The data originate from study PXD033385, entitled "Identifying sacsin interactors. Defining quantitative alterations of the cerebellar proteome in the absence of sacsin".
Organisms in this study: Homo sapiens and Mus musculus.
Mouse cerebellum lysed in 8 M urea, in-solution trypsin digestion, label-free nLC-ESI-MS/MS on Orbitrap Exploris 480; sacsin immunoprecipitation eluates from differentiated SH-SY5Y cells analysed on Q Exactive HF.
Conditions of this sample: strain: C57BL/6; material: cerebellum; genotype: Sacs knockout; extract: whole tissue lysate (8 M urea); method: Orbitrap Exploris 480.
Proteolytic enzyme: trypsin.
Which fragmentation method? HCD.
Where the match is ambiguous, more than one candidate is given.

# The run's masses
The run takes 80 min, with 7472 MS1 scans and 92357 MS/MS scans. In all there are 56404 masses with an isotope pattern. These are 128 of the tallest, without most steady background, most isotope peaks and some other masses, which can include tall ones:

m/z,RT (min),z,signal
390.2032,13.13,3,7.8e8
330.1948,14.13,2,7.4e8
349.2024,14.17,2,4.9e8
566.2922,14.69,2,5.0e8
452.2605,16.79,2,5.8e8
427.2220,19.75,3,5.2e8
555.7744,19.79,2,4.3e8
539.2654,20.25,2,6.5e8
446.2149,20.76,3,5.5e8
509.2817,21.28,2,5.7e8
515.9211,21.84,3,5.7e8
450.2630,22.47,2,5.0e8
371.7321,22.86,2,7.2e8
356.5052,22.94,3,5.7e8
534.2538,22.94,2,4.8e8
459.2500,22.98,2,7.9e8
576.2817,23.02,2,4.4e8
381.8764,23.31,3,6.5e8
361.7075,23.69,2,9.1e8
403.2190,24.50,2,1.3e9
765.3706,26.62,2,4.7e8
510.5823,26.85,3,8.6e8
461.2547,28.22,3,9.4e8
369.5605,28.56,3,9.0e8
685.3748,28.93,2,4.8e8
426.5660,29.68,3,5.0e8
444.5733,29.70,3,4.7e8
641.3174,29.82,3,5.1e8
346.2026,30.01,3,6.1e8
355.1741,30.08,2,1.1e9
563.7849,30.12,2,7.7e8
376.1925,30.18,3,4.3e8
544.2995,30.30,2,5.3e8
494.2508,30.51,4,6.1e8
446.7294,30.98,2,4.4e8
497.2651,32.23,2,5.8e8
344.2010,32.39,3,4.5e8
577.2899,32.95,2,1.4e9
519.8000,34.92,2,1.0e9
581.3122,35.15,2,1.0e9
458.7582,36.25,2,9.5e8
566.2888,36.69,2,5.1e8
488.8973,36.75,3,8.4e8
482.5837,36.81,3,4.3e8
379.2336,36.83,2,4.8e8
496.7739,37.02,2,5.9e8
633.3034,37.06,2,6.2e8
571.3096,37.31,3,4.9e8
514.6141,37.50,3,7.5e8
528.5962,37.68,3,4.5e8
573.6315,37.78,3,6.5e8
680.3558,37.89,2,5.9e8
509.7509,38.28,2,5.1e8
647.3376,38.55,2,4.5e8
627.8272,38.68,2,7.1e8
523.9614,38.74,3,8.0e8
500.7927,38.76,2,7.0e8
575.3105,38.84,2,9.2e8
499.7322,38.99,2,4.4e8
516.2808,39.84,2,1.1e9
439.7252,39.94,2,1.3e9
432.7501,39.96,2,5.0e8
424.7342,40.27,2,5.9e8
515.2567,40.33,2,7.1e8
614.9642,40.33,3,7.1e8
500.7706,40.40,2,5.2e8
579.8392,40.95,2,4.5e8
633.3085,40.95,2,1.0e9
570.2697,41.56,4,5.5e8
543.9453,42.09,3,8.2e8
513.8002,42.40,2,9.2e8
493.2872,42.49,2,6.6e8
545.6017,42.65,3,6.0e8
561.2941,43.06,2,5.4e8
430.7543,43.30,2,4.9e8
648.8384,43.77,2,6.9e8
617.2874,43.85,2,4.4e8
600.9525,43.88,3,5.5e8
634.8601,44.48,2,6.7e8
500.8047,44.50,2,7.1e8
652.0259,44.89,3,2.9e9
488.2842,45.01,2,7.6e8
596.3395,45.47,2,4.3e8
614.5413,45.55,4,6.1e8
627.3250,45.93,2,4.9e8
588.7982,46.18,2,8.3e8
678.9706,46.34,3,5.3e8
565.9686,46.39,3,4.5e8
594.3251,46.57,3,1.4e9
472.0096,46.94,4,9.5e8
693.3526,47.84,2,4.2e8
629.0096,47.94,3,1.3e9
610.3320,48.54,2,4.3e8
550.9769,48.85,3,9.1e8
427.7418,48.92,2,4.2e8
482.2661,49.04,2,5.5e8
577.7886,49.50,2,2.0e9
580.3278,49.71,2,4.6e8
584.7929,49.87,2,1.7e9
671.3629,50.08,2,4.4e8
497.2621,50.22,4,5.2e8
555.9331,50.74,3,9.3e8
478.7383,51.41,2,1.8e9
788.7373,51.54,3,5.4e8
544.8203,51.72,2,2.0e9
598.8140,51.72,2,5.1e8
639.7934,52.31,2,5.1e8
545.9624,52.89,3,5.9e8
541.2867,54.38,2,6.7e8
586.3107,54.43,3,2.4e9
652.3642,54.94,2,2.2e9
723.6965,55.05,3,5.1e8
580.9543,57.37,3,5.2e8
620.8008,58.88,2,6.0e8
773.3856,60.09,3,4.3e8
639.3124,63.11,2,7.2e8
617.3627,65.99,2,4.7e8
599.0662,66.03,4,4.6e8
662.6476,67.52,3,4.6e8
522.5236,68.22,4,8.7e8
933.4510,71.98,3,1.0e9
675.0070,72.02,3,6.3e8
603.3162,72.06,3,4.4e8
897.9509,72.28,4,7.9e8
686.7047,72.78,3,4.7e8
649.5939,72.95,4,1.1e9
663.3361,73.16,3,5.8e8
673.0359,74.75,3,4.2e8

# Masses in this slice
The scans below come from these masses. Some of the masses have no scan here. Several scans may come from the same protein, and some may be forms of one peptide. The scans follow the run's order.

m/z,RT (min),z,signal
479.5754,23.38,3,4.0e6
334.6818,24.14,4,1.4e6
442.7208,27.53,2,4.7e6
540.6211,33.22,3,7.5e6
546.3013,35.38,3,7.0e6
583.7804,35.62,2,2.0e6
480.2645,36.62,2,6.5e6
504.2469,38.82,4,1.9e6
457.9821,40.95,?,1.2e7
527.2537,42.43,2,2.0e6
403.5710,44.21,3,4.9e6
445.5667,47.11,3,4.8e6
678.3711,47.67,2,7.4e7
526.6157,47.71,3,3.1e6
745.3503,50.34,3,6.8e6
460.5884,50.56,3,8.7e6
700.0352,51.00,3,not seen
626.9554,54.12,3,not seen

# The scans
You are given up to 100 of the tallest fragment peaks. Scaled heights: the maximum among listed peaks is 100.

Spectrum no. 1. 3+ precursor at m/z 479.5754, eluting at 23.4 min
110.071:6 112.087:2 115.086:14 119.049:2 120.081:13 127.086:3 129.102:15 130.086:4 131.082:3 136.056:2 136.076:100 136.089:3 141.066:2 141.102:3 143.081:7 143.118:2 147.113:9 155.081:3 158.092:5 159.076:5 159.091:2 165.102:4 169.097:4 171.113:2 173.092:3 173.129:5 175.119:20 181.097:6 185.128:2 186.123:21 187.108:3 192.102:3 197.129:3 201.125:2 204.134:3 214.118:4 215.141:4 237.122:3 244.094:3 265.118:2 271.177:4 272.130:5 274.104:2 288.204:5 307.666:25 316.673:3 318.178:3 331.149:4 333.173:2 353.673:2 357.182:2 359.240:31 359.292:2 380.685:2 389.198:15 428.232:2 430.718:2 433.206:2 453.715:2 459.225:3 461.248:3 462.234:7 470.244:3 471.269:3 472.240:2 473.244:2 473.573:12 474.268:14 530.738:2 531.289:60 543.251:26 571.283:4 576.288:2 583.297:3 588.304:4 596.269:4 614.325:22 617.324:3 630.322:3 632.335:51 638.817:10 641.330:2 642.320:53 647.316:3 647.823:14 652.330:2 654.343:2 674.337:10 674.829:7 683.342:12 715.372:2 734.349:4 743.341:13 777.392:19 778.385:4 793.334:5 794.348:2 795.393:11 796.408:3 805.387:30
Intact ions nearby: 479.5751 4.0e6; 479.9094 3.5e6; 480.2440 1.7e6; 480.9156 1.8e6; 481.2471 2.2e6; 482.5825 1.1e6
Leading candidate: AAERDVYTGDALR (prob. 99%)
Peak assignments: y(1) at 175.119; y(2) at 288.204; y(3) at 359.240; y(4) at 474.268; y(5) at 531.289; y(6) at 632.335; y(6)++ at 316.673; y(7) at 795.393; y(10)++ at 583.297; y(11)++ at 647.823; y(12)++ at 683.342; b(2) at 143.081; b(4) at 428.232; b(5) at 543.251; b(5)++ at 272.130; b(6) at 642.320; b(7) at 805.387; b(8)++ at 453.715; y(1)-NH3 at 158.092; y(2)-NH3 at 271.177; y(6)-H2O at 614.325; y(6)-H2O++ at 307.666; y(7)-H2O at 777.392; y(7)-H2O++ at 389.198; y(11)-H2O++ at 638.817; y(12)-H2O++ at 674.337; y(12)-NH3++ at 674.829; b(10)-H2O++ at 530.738; a(2) at 115.086; parent-H2O+++ at 473.573; int(TG-CO) at 131.082; int(TG-H2O) at 141.066; int(TG) at 159.076; int(AL) at 185.128; int(YT-CO) at 237.122; int(GDA) at 244.094; int(YT) at 265.118; int(TGD) at 274.104; imm. R-NH3 at 112.087; imm. Y at 136.076

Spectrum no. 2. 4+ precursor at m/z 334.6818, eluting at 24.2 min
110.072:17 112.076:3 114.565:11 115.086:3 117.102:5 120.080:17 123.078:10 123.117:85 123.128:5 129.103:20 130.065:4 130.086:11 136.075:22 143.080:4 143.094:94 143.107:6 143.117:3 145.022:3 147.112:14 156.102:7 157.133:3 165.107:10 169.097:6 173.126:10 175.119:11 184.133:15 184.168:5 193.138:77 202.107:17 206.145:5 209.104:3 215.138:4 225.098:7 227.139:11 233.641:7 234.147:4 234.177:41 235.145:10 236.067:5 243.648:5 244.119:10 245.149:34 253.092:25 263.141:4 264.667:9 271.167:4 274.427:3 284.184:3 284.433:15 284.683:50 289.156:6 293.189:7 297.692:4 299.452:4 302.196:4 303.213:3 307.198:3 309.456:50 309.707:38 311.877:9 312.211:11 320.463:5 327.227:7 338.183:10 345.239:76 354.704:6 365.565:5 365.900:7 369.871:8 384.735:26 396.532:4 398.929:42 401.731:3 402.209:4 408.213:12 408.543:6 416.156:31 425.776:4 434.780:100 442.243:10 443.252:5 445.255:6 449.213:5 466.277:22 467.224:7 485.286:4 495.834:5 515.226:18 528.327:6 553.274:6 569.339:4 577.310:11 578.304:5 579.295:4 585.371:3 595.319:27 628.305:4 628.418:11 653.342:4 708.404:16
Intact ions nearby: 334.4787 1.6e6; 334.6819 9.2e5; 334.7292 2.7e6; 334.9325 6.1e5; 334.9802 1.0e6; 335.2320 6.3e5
Leading candidate: IDHYVLEYRK (prob. 90%)
Peak assignments: y(1) at 147.112; y(2) at 303.213; y(3) at 466.277; y(3)++ at 233.641; y(4) at 595.319; y(5) at 708.404; y(5)++ at 354.704; y(8)+++ at 369.871; y(9)+++ at 408.213; b(5) at 628.305; y(1)-H2O at 129.103; y(1)-NH3 at 130.086; y(4)-H2O at 577.310; y(4)-H2O++ at 289.156; a(3) at 338.183; imm. H at 110.072; imm. Y at 136.075

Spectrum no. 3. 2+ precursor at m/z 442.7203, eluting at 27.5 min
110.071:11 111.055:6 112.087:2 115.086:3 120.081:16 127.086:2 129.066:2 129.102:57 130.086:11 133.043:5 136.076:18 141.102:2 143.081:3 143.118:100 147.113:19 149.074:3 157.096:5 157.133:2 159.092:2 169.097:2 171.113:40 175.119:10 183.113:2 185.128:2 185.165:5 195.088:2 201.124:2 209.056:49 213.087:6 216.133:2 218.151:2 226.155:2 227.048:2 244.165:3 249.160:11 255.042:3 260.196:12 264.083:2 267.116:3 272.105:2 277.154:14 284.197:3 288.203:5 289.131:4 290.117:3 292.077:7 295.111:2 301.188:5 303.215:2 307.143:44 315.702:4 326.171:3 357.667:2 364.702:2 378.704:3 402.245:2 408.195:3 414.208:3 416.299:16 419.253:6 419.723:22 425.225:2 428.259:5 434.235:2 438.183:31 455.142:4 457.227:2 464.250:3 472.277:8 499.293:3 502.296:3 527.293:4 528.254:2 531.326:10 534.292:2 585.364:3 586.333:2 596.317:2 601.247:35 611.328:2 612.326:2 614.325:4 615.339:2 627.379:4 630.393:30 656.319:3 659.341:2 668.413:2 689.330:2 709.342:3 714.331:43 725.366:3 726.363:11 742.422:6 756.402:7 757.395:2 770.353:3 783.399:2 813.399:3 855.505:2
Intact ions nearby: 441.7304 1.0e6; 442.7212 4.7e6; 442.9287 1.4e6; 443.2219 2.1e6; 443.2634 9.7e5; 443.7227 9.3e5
Leading candidate: AVLYMC(cam)K (prob. 99%)
Peak assignments: y(1) at 147.113; y(2) at 307.143; y(3) at 438.183; y(4) at 601.247; y(5) at 714.331; y(5)++ at 357.667; y(6) at 813.399; b(2) at 171.113; b(3) at 284.197; y(1)-H2O at 129.102; y(1)-NH3 at 130.086; y(2)-H2O at 289.131; y(2)-NH3 at 290.117; a(2) at 143.118; int(LY-CO) at 249.160; int(MC(cam)-CO) at 264.083; int(YM-CO) at 267.116; int(LY) at 277.154; int(MC(cam)) at 292.077; int(YM) at 295.111; int(LYM) at 408.195; int(YMC(cam)) at 455.142; imm. C(cam) at 133.043; imm. Y at 136.076
Likely interfering peptide: ERAGLSKLPDLK (3+), giving y(2) at 260.196; b(4) at 414.208; y(4) at 472.277; b(5) at 527.293; y(5) at 585.364; b(6) at 614.325; b(7) at 742.422; b(8) at 855.505

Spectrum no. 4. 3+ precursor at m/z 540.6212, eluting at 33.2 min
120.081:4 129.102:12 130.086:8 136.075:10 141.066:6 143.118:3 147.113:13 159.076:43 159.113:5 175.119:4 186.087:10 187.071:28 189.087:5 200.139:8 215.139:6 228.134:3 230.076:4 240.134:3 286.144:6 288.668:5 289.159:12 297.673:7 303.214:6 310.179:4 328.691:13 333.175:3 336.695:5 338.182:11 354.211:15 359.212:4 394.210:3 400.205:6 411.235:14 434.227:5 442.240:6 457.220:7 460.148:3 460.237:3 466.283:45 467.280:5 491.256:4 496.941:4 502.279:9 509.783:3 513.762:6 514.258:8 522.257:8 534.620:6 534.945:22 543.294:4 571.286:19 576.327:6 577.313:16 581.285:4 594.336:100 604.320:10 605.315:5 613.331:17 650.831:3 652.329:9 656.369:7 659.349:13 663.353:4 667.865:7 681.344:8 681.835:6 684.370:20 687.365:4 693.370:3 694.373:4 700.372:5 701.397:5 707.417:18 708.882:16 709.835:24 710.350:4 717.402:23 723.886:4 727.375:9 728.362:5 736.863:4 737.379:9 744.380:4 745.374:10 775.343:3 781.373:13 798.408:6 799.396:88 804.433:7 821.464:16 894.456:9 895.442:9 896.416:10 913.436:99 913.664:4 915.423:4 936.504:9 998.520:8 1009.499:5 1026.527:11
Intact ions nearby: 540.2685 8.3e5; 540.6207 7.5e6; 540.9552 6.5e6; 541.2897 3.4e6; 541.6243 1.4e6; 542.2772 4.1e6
Leading candidate: DAVRELDNLQYRK (prob. 99%)
Peak assignments: y(1) at 147.113; y(2) at 303.214; y(3) at 466.283; y(4) at 594.336; y(4)++ at 297.673; y(5) at 707.417; y(5)++ at 354.211; y(6) at 821.464; y(6)++ at 411.235; y(7) at 936.504; y(10)++ at 667.865; y(11)++ at 717.402; y(12)+++ at 502.279; b(2) at 187.071; b(3) at 286.144; b(4) at 442.240; b(5) at 571.286; b(6) at 684.370; b(7) at 799.396; b(7)++ at 400.205; b(8) at 913.436; b(8)++ at 457.220; b(9) at 1026.527; b(9)++ at 513.762; b(12)++ at 737.379; y(1)-H2O at 129.102; y(1)-NH3 at 130.086; y(4)-H2O at 576.327; y(4)-NH3 at 577.313; y(4)-NH3++ at 289.159; y(6)-NH3 at 804.433; y(7)-NH3++ at 460.237; y(10)-NH3++ at 659.349; y(11)-NH3++ at 708.882; b(7)-H2O at 781.373; b(8)-H2O at 895.442; b(8)-NH3 at 896.416; b(9)-NH3 at 1009.499; b(12)-H2O++ at 728.362; a(2) at 159.076; a(6) at 656.369; parent-H2O+++ at 534.620; parent-NH3+++ at 534.945; int(NL-CO) at 200.139; int(NL) at 228.134; int(DN) at 230.076; imm. Y at 136.075
Likely interfering peptide: ANLEAFTADK (2+), giving b(2) at 186.087; y(3) at 333.175; y(4) at 434.227; y(6) at 652.329; y(8) at 894.456

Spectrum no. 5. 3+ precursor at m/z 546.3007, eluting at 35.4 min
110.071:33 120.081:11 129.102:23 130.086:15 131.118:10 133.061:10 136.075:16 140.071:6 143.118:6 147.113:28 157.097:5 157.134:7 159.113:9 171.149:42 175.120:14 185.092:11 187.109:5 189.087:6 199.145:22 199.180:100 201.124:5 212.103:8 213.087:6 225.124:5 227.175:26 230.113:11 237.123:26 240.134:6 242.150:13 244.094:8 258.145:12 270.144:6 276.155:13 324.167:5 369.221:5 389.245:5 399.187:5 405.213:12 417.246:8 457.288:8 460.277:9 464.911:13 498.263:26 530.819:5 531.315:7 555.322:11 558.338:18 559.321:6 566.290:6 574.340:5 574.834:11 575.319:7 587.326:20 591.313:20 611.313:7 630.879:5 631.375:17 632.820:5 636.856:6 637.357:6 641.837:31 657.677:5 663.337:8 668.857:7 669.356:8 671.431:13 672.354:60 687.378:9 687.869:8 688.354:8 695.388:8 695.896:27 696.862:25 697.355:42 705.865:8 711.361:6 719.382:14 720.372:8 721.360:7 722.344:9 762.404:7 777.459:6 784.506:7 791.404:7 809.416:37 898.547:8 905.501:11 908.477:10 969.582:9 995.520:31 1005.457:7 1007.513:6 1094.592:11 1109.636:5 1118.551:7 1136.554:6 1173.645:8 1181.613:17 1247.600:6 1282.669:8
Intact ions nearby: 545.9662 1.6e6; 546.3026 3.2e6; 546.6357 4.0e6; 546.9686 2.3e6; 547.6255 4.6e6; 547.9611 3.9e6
Leading candidate: LLQTSVSVHPDAIEK (prob. 99%)
Peak assignments: y(1) at 147.113; y(2) at 276.155; y(3) at 389.245; y(4) at 460.277; y(6) at 672.354; y(7) at 809.416; y(7)++ at 405.213; y(8) at 908.477; y(9) at 995.520; y(9)++ at 498.263; y(10) at 1094.592; y(11) at 1181.613; y(11)++ at 591.313; y(12) at 1282.669; y(12)++ at 641.837; y(13)++ at 705.865; y(14)++ at 762.404; b(2) at 227.175; y(1)-H2O at 129.102; y(1)-NH3 at 130.086; y(2)-H2O at 258.145; y(7)-H2O at 791.404; y(13)-H2O++ at 696.862; y(13)-NH3++ at 697.355; a(2) at 199.180; int(SV-CO) at 159.113; int(PD-CO) at 185.092; int(SV) at 187.109; int(TS) at 189.087; int(QT-H2O) at 212.103; int(PD) at 213.087; int(QT) at 230.113; int(LQ) at 242.150; int(SVH) at 324.167; imm. H at 110.071

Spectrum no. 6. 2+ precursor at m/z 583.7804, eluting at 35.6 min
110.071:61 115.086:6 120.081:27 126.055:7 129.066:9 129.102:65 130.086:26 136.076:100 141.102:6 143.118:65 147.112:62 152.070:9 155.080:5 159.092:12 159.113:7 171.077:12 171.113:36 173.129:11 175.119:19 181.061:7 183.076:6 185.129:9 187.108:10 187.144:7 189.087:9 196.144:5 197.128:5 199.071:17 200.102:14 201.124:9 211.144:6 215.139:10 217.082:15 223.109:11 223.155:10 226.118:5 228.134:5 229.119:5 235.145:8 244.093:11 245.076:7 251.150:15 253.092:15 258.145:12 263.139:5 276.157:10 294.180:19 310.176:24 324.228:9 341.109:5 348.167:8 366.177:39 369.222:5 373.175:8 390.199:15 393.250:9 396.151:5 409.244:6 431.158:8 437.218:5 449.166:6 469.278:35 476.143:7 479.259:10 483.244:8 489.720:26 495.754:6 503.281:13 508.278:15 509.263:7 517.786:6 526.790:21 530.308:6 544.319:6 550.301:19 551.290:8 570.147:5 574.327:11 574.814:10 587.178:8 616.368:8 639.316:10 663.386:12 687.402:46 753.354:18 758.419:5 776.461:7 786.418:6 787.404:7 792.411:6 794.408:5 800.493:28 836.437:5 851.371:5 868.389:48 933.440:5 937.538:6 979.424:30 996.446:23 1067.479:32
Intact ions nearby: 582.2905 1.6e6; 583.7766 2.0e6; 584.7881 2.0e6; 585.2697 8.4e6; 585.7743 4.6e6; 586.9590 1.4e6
Leading candidate: VAQDNMDVFK (prob. 99%)
Peak assignments: y(1) at 147.112; y(2) at 294.180; y(3) at 393.250; y(4) at 508.278; y(5) at 639.316; y(6) at 753.354; y(7) at 868.389; y(8) at 996.446; y(9) at 1067.479; b(2) at 171.113; y(1)-H2O at 129.102; y(1)-NH3 at 130.086; y(7)-NH3 at 851.371; y(8)-NH3 at 979.424; y(8)-H2O++ at 489.720; a(2) at 143.118; int(DNMD) at 476.143; imm. F at 120.081

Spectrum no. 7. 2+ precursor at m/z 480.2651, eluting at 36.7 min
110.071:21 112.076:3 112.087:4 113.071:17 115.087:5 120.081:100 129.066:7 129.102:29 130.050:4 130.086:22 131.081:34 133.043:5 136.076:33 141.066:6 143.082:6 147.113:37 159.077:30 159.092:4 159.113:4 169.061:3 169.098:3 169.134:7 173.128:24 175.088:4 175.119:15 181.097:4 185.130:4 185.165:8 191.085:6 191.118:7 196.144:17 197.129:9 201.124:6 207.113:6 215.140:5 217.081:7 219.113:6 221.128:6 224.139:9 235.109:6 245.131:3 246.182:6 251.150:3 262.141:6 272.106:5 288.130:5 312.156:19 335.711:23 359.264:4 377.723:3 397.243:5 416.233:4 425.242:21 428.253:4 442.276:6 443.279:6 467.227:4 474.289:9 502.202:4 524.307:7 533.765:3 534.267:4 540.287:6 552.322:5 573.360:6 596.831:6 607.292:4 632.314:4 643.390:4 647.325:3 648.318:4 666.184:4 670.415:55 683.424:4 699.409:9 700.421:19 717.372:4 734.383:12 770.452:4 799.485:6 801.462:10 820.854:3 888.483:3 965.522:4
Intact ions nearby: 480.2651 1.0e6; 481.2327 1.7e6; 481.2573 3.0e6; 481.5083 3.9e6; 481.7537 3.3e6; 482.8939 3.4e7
Leading candidate: ASMPVDIVK (prob. 99%)
Peak assignments: y(1) at 147.113; y(2) at 246.182; y(3) at 359.264; y(4) at 474.289; y(5) at 573.360; y(6) at 670.415; y(6)++ at 335.711; y(7) at 801.462; y(8) at 888.483; b(2) at 159.077; y(1)-H2O at 129.102; y(1)-NH3 at 130.086; b(2)-H2O at 141.066; b(3)-H2O at 272.106; a(2) at 131.081; int(PVD) at 312.156; int(PVDI) at 425.242; int(PVDIV) at 524.307

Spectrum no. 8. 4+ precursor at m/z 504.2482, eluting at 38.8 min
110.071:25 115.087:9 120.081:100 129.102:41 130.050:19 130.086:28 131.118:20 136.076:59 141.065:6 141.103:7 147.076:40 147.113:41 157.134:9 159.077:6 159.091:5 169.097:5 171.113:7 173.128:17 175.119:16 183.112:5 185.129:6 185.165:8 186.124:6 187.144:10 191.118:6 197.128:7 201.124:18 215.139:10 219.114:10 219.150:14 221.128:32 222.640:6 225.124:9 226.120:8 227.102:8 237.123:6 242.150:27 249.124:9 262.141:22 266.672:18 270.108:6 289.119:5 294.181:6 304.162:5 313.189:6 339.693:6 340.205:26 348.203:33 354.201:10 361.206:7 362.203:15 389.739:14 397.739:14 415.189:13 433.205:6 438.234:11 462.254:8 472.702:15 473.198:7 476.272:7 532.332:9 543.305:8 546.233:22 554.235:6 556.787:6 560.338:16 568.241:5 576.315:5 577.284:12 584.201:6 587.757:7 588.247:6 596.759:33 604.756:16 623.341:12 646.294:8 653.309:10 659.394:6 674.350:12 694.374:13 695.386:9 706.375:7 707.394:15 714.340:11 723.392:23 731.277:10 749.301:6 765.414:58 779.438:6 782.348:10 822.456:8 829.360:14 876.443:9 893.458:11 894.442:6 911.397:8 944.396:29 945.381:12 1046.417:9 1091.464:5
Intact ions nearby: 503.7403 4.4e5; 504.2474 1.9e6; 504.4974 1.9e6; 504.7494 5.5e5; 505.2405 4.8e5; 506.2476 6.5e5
Leading candidate: no confident match

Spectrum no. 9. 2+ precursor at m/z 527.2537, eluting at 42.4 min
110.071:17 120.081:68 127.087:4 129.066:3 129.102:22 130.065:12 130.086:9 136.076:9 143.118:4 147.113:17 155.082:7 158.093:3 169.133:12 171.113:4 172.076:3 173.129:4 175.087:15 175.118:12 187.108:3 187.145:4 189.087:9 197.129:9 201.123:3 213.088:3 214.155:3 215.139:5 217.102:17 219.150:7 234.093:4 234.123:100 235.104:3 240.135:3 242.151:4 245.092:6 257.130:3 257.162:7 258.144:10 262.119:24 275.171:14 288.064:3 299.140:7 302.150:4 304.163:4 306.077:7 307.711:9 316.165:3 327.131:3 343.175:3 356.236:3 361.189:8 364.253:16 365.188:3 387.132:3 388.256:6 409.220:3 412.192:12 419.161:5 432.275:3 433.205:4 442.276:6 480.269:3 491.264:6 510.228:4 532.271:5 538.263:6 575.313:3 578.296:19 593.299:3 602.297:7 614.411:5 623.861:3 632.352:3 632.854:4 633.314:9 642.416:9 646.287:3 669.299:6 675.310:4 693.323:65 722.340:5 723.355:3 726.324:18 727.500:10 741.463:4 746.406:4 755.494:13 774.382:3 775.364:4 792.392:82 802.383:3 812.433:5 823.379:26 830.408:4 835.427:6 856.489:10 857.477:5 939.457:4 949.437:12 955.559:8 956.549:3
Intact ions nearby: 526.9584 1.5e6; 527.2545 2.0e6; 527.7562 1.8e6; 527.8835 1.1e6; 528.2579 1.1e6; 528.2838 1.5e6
Leading candidate: NFVDSCLQK (prob. 99%)
Peak assignments: y(1) at 147.113; y(2) at 275.171; y(3) at 388.256; y(4) at 491.264; y(5) at 578.296; y(6) at 693.323; y(7) at 792.392; y(8) at 939.457; b(2) at 262.119; b(3) at 361.189; y(1)-H2O at 129.102; y(1)-NH3 at 130.086; y(2)-H2O at 257.162; y(2)-NH3 at 258.144; y(6)-H2O at 675.310; y(7)-H2O at 774.382; y(7)-NH3 at 775.364; b(2)-NH3 at 245.092; b(3)-H2O at 343.175; a(2) at 234.123; int(LQ-CO) at 214.155; int(CL) at 217.102; int(LQ) at 242.151; int(DSC-H2O) at 288.064; int(DSC) at 306.077; int(DSCL) at 419.161; imm. F at 120.081

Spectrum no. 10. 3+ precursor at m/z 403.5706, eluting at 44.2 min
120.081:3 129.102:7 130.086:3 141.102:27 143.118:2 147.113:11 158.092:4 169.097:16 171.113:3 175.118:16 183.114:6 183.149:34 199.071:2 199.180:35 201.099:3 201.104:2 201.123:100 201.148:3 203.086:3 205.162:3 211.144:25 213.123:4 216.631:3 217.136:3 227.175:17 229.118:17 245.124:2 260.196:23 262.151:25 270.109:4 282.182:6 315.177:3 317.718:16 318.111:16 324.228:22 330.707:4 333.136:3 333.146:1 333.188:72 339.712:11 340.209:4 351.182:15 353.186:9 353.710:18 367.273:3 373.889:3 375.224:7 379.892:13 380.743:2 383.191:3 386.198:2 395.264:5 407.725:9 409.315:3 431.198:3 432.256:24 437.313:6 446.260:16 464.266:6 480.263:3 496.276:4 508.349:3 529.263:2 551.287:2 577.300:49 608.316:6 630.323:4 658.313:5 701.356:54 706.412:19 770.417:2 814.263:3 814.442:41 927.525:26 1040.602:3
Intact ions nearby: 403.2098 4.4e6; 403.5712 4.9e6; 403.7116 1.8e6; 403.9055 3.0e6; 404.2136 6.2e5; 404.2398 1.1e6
Leading candidate: APILIAT(-h2o)DVASR (prob. 50%); or APILIATD(-h2o)VASR (prob. 40%)
Peak assignments under the best match: y(1) at 175.118; y(2) at 262.151; y(3) at 333.188; y(4) at 432.256; y(4)++ at 216.631; y(6) at 630.323; y(7) at 701.356; y(7)++ at 351.182; y(8) at 814.442; y(8)++ at 407.725; y(9) at 927.525; y(9)++ at 464.266; y(10) at 1040.602; y(11)+++ at 379.892; b(2) at 169.097; b(3) at 282.182; b(4) at 395.264; b(5) at 508.349; y(1)-NH3 at 158.092; y(2)-NH3 at 245.124; y(3)-H2O at 315.177; a(2) at 141.102; int(AT(-h2o)D) at 270.109; int(PIL) at 324.228; int(IAT(-h2o)D) at 383.191; int(PILI) at 437.313

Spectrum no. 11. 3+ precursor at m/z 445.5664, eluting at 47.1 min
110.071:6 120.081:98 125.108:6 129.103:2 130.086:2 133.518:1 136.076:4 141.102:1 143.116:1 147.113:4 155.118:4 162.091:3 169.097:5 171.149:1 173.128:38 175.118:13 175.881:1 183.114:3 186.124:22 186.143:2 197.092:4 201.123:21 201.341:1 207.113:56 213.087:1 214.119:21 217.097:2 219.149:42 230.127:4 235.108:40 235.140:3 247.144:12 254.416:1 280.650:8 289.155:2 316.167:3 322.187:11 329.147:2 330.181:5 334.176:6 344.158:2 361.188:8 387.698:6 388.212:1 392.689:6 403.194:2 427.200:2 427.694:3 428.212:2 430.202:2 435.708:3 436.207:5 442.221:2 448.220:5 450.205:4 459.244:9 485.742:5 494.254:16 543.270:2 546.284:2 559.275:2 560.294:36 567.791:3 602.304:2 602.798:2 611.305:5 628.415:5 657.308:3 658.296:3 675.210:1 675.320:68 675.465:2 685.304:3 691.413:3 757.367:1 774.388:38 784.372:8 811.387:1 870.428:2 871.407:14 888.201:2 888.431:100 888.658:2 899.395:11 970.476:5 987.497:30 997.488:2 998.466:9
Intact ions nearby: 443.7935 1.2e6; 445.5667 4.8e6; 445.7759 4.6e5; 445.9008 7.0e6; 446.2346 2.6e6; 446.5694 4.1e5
Leading candidate: LSFVNVDTHFR (prob. 99%)
Peak assignments: y(1) at 175.118; y(2) at 322.187; y(3) at 459.244; y(3)++ at 230.127; y(4) at 560.294; y(4)++ at 280.650; y(5) at 675.320; y(6) at 774.388; y(6)++ at 387.698; y(7) at 888.431; y(8) at 987.497; y(8)++ at 494.254; y(9)++ at 567.791; y(10)++ at 611.305; b(2) at 201.123; y(3)-NH3 at 442.221; y(4)-NH3 at 543.270; y(5)-H2O at 657.308; y(5)-NH3 at 658.296; y(6)-NH3 at 757.367; y(7)-H2O at 870.428; y(7)-NH3 at 871.407; y(7)-NH3++ at 436.207; y(8)-NH3 at 970.476; y(8)-NH3++ at 485.742; y(9)-NH3++ at 559.275; y(10)-H2O++ at 602.304; b(2)-H2O at 183.114; b(3)-H2O at 330.181; a(2) at 173.128; int(VN-CO) at 186.124; int(SF-CO) at 207.113; int(VN) at 214.119; int(SF-H2O) at 217.097; int(FV-CO) at 219.149; int(SF) at 235.108; int(FV) at 247.144; int(SFV-H2O) at 316.167; int(NVD) at 329.147; int(SFV) at 334.176; int(FVN) at 361.188; int(VNVD) at 428.212; int(SFVN) at 448.220; imm. H at 110.071; imm. F at 120.081

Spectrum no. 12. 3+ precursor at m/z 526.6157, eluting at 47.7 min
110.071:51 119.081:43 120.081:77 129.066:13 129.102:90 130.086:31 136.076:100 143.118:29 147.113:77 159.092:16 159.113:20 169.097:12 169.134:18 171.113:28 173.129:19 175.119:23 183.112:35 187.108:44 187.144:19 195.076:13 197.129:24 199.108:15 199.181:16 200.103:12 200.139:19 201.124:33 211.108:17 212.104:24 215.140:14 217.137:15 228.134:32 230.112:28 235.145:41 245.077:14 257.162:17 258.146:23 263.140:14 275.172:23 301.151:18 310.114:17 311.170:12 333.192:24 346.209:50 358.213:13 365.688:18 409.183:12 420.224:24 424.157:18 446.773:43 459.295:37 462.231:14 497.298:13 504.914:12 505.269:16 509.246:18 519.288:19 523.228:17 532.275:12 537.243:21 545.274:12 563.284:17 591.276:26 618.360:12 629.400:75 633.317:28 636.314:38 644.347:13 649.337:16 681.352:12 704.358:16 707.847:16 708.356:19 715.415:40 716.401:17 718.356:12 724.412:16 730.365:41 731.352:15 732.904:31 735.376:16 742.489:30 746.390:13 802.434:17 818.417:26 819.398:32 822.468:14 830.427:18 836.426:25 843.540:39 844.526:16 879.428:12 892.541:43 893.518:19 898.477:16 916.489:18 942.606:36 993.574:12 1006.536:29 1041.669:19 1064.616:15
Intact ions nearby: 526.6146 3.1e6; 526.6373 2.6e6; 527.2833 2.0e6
Leading candidate: VYGTAAVNSPVVSWK (prob. 99%)
Peak assignments: y(1) at 147.113; y(2) at 333.192; y(3) at 420.224; y(4) at 519.288; y(5) at 618.360; y(6) at 715.415; y(6)++ at 358.213; y(8) at 916.489; b(2) at 263.140; b(6) at 563.284; y(1)-H2O at 129.102; y(1)-NH3 at 130.086; y(8)-H2O at 898.477; b(6)-H2O at 545.274; b(7)-H2O at 644.347; a(2) at 235.145; int(GTA-H2O) at 212.104; int(GTA) at 230.112; int(VNS) at 301.151; imm. Y at 136.076; imm. W at 159.092

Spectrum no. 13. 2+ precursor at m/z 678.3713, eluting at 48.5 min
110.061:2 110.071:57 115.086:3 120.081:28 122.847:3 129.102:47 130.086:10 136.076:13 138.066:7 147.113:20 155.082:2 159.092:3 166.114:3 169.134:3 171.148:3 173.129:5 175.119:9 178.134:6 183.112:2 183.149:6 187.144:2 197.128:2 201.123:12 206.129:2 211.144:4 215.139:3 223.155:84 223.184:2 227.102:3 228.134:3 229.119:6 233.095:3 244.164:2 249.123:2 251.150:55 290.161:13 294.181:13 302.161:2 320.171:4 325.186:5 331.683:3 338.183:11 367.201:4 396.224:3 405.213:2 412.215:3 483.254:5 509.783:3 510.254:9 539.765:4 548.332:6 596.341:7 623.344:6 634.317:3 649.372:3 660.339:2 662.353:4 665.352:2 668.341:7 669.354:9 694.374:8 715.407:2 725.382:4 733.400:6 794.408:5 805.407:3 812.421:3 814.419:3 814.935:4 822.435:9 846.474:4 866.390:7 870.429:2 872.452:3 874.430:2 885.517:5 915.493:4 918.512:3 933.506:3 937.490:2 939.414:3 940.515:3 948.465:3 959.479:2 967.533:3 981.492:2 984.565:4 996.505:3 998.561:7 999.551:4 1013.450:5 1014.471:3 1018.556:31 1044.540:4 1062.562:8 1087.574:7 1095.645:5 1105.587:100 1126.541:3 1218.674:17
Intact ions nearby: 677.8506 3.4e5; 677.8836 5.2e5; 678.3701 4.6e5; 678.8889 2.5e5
Leading candidate: HISPVQALSEFK (prob. 99%)
Peak assignments: y(1) at 147.113; y(2) at 294.181; y(4) at 510.254; y(5) at 623.344; y(6) at 694.374; y(7) at 822.435; y(9) at 1018.556; y(9)++ at 509.783; y(10) at 1105.587; y(11) at 1218.674; b(2) at 251.150; b(3) at 338.183; b(6) at 662.353; b(6)++ at 331.683; b(7) at 733.400; b(7)++ at 367.201; b(8) at 846.474; b(9) at 933.506; b(10) at 1062.562; y(1)-H2O at 129.102; y(1)-NH3 at 130.086; y(3)-H2O at 405.213; y(7)-NH3 at 805.407; y(10)-H2O at 1087.574; b(3)-H2O at 320.171; b(9)-H2O at 915.493; b(10)-H2O at 1044.540; a(2) at 223.155; parent-H2O++ at 669.354; int(PV-CO) at 169.134; int(IS-CO) at 173.129; int(IS-H2O) at 183.112; int(PV) at 197.128; int(IS) at 201.123; int(VQ) at 228.134; int(PVQ) at 325.186; int(PVQA) at 396.224; int(SPVQ) at 412.215; int(PVQALS) at 596.341; imm. H at 110.071; imm. F at 120.081

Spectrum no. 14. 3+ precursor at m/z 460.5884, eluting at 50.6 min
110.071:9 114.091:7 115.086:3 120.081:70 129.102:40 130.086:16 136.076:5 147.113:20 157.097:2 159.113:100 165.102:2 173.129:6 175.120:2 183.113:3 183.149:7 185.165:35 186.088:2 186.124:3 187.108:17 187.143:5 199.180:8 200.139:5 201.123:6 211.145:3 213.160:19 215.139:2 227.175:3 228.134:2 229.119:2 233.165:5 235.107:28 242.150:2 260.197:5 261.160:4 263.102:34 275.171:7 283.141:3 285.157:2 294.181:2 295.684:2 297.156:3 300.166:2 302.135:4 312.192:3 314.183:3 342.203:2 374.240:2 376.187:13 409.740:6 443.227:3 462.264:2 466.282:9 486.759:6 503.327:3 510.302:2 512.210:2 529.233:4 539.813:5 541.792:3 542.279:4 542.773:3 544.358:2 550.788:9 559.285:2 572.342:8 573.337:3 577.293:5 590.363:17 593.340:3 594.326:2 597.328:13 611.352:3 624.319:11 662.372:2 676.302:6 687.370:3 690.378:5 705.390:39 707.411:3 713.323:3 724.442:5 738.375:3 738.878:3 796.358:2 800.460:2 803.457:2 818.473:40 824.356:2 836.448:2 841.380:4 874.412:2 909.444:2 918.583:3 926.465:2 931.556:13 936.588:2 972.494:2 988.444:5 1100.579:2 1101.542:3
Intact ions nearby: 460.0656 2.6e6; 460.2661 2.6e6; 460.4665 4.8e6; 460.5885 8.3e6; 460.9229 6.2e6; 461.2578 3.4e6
Leading candidate: SVDFLLDSSLRK (prob. 98%)
Peak assignments: y(1) at 147.113; y(4) at 503.327; y(5) at 590.363; y(5)++ at 295.684; y(6) at 705.390; y(7) at 818.473; y(7)++ at 409.740; y(8) at 931.556; y(8)++ at 466.282; y(9)++ at 539.813; y(10)++ at 597.328; b(2) at 187.108; b(3) at 302.135; y(1)-H2O at 129.102; y(1)-NH3 at 130.086; y(3)-NH3++ at 200.139; y(5)-NH3 at 573.337; y(7)-H2O at 800.460; a(2) at 159.113; parent++ at 690.378; int(SL-CO) at 173.129; int(SL-H2O) at 183.113; int(LL-CO) at 199.180; int(SL) at 201.123; int(LL) at 227.175; int(LD) at 229.119; int(FL-CO) at 233.165; int(DF-CO) at 235.107; int(FL) at 261.160; int(DF) at 263.102; int(LLD) at 342.203; int(DFL) at 376.187; imm. F at 120.081

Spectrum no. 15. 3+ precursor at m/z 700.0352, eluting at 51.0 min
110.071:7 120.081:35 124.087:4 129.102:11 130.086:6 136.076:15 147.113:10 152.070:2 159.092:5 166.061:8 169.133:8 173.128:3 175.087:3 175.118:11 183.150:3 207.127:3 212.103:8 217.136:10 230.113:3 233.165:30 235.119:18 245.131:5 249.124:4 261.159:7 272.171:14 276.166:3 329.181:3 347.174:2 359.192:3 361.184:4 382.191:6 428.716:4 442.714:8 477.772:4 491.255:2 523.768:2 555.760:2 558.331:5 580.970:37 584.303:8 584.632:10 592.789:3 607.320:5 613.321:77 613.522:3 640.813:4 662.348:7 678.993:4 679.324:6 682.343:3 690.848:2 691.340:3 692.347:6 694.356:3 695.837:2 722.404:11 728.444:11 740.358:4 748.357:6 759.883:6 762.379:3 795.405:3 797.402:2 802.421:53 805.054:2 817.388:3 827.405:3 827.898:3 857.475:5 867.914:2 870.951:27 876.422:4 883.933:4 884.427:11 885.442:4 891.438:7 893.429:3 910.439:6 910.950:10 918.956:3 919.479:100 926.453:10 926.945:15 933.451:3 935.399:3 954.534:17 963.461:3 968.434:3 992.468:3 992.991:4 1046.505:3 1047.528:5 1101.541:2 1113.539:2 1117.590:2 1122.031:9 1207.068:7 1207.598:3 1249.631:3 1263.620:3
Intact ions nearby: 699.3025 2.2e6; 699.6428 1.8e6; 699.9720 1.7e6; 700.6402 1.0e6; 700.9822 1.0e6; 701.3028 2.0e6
Leading candidate: LFPHC(cam)GRLYPEGLAQLAR (prob. 99%)
Peak assignments: y(1) at 175.118; y(5) at 558.331; y(7) at 728.444; y(8) at 857.475; y(9) at 954.534; y(9)++ at 477.772; y(10) at 1117.590; y(13)++ at 722.404; y(14)++ at 802.421; y(15)++ at 870.951; y(15)+++ at 580.970; y(16)++ at 919.479; y(16)+++ at 613.321; b(2) at 261.159; b(8)++ at 491.255; y(16)-NH3++ at 910.950; b(13)-NH3++ at 762.379; b(14)-H2O++ at 797.402; a(2) at 233.165; parent-NH3+++ at 694.356; int(PH) at 235.119; imm. H at 110.071; imm. F at 120.081; imm. Y at 136.076

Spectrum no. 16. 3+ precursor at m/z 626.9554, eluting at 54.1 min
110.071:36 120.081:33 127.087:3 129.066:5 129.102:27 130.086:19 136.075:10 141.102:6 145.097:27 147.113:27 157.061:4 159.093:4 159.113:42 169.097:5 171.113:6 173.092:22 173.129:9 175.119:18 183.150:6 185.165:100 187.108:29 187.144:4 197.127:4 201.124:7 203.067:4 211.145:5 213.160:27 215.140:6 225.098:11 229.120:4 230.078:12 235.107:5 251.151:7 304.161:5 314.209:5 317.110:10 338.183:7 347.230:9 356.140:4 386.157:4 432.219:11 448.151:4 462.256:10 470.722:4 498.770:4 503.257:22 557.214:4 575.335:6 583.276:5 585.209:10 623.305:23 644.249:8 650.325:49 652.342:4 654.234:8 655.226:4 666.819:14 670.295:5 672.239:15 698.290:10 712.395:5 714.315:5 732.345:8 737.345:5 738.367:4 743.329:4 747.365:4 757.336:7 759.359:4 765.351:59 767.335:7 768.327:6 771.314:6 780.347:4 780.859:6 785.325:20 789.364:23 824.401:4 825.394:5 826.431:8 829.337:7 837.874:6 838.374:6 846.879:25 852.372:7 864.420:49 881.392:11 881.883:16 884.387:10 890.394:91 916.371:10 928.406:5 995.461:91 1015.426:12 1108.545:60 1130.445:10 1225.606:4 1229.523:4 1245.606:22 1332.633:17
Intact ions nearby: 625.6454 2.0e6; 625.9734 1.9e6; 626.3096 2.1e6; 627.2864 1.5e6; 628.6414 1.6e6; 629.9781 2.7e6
Leading candidate: VSDNMSHLMVDFAQER (prob. 99%)
Peak assignments: y(1) at 175.119; y(2) at 304.161; y(3) at 432.219; y(4) at 503.257; y(5) at 650.325; y(6) at 765.351; y(7) at 864.420; y(8) at 995.461; y(9) at 1108.545; y(10) at 1245.606; y(10)++ at 623.305; y(11) at 1332.633; y(11)++ at 666.819; y(12)++ at 732.345; y(13)++ at 789.364; y(14)++ at 846.879; y(15)++ at 890.394; b(2) at 187.108; b(7) at 771.314; b(7)++ at 386.157; b(8) at 884.387; b(9) at 1015.426; b(11) at 1229.523; y(13)-NH3++ at 780.859; y(14)-H2O++ at 837.874; y(15)-H2O++ at 881.392; y(15)-NH3++ at 881.883; b(2)-H2O at 169.097; a(2) at 159.113; int(SD) at 203.067; int(SH) at 225.098; int(DN) at 230.078; int(HL) at 251.151; int(SDN) at 317.110; int(SHL) at 338.183; int(MSH) at 356.140; int(SDNM) at 448.151; imm. H at 110.071; imm. F at 120.081; y(14)-H2O++ isotope at 838.374

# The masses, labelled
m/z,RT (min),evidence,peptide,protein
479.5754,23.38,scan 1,AAERDVYTGDALR,Psmb1
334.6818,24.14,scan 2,IDHYVLEYRK,Fsd1
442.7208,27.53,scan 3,AVLYMC(cam)K,Ptgds
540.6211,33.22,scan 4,DAVRELDNLQYRK,Taok1 (or a close relative)
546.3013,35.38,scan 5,LLQTSVSVHPDAIEK,Elmod1
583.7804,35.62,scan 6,VAQDNMDVFK,Ctnna2
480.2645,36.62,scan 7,ASMPVDIVK,Slc25a11
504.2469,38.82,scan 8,unassigned,-
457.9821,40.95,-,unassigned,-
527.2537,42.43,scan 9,NFVDSCLQK,Taok1 (or a close relative)
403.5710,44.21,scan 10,APILIAT(-h2o)DVASR (site uncertain),Ddx5 (or a close relative)
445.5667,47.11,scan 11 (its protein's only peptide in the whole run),LSFVNVDTHFR,A2m (rests on one peptide)
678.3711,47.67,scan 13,HISPVQALSEFK,Ctnna2
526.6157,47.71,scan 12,VYGTAAVNSPVVSWK,Ctnna2
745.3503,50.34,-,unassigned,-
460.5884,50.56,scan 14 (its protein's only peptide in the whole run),SVDFLLDSSLRK,Mtfp1 (rests on one peptide)
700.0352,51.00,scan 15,LFPHC(cam)GRLYPEGLAQLAR,Atp6v0d1
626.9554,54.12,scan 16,VSDNMSHLMVDFAQER,Fsd1

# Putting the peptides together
- Scans 2 and 16: 2 peptides of Fibronectin type III and SPRY domain-containing protein 1 (Fsd1, Q7TPM6). These scans cover residues 138-153 and 195-204 of its 496 residues.
- Scans 4 and 9: 2 peptides of Serine/threonine-protein kinase TAO1 (Taok1, Q5F2E8). These scans cover residues 256-264 and 299-311 of its 1001 residues. Each could also come from a close relative.
- Scans 6, 12 and 13: 3 peptides of Catenin alpha-2 (Ctnna2, Q61301). These scans cover residues 477-486, 893-907 and 937-948 of its 953 residues.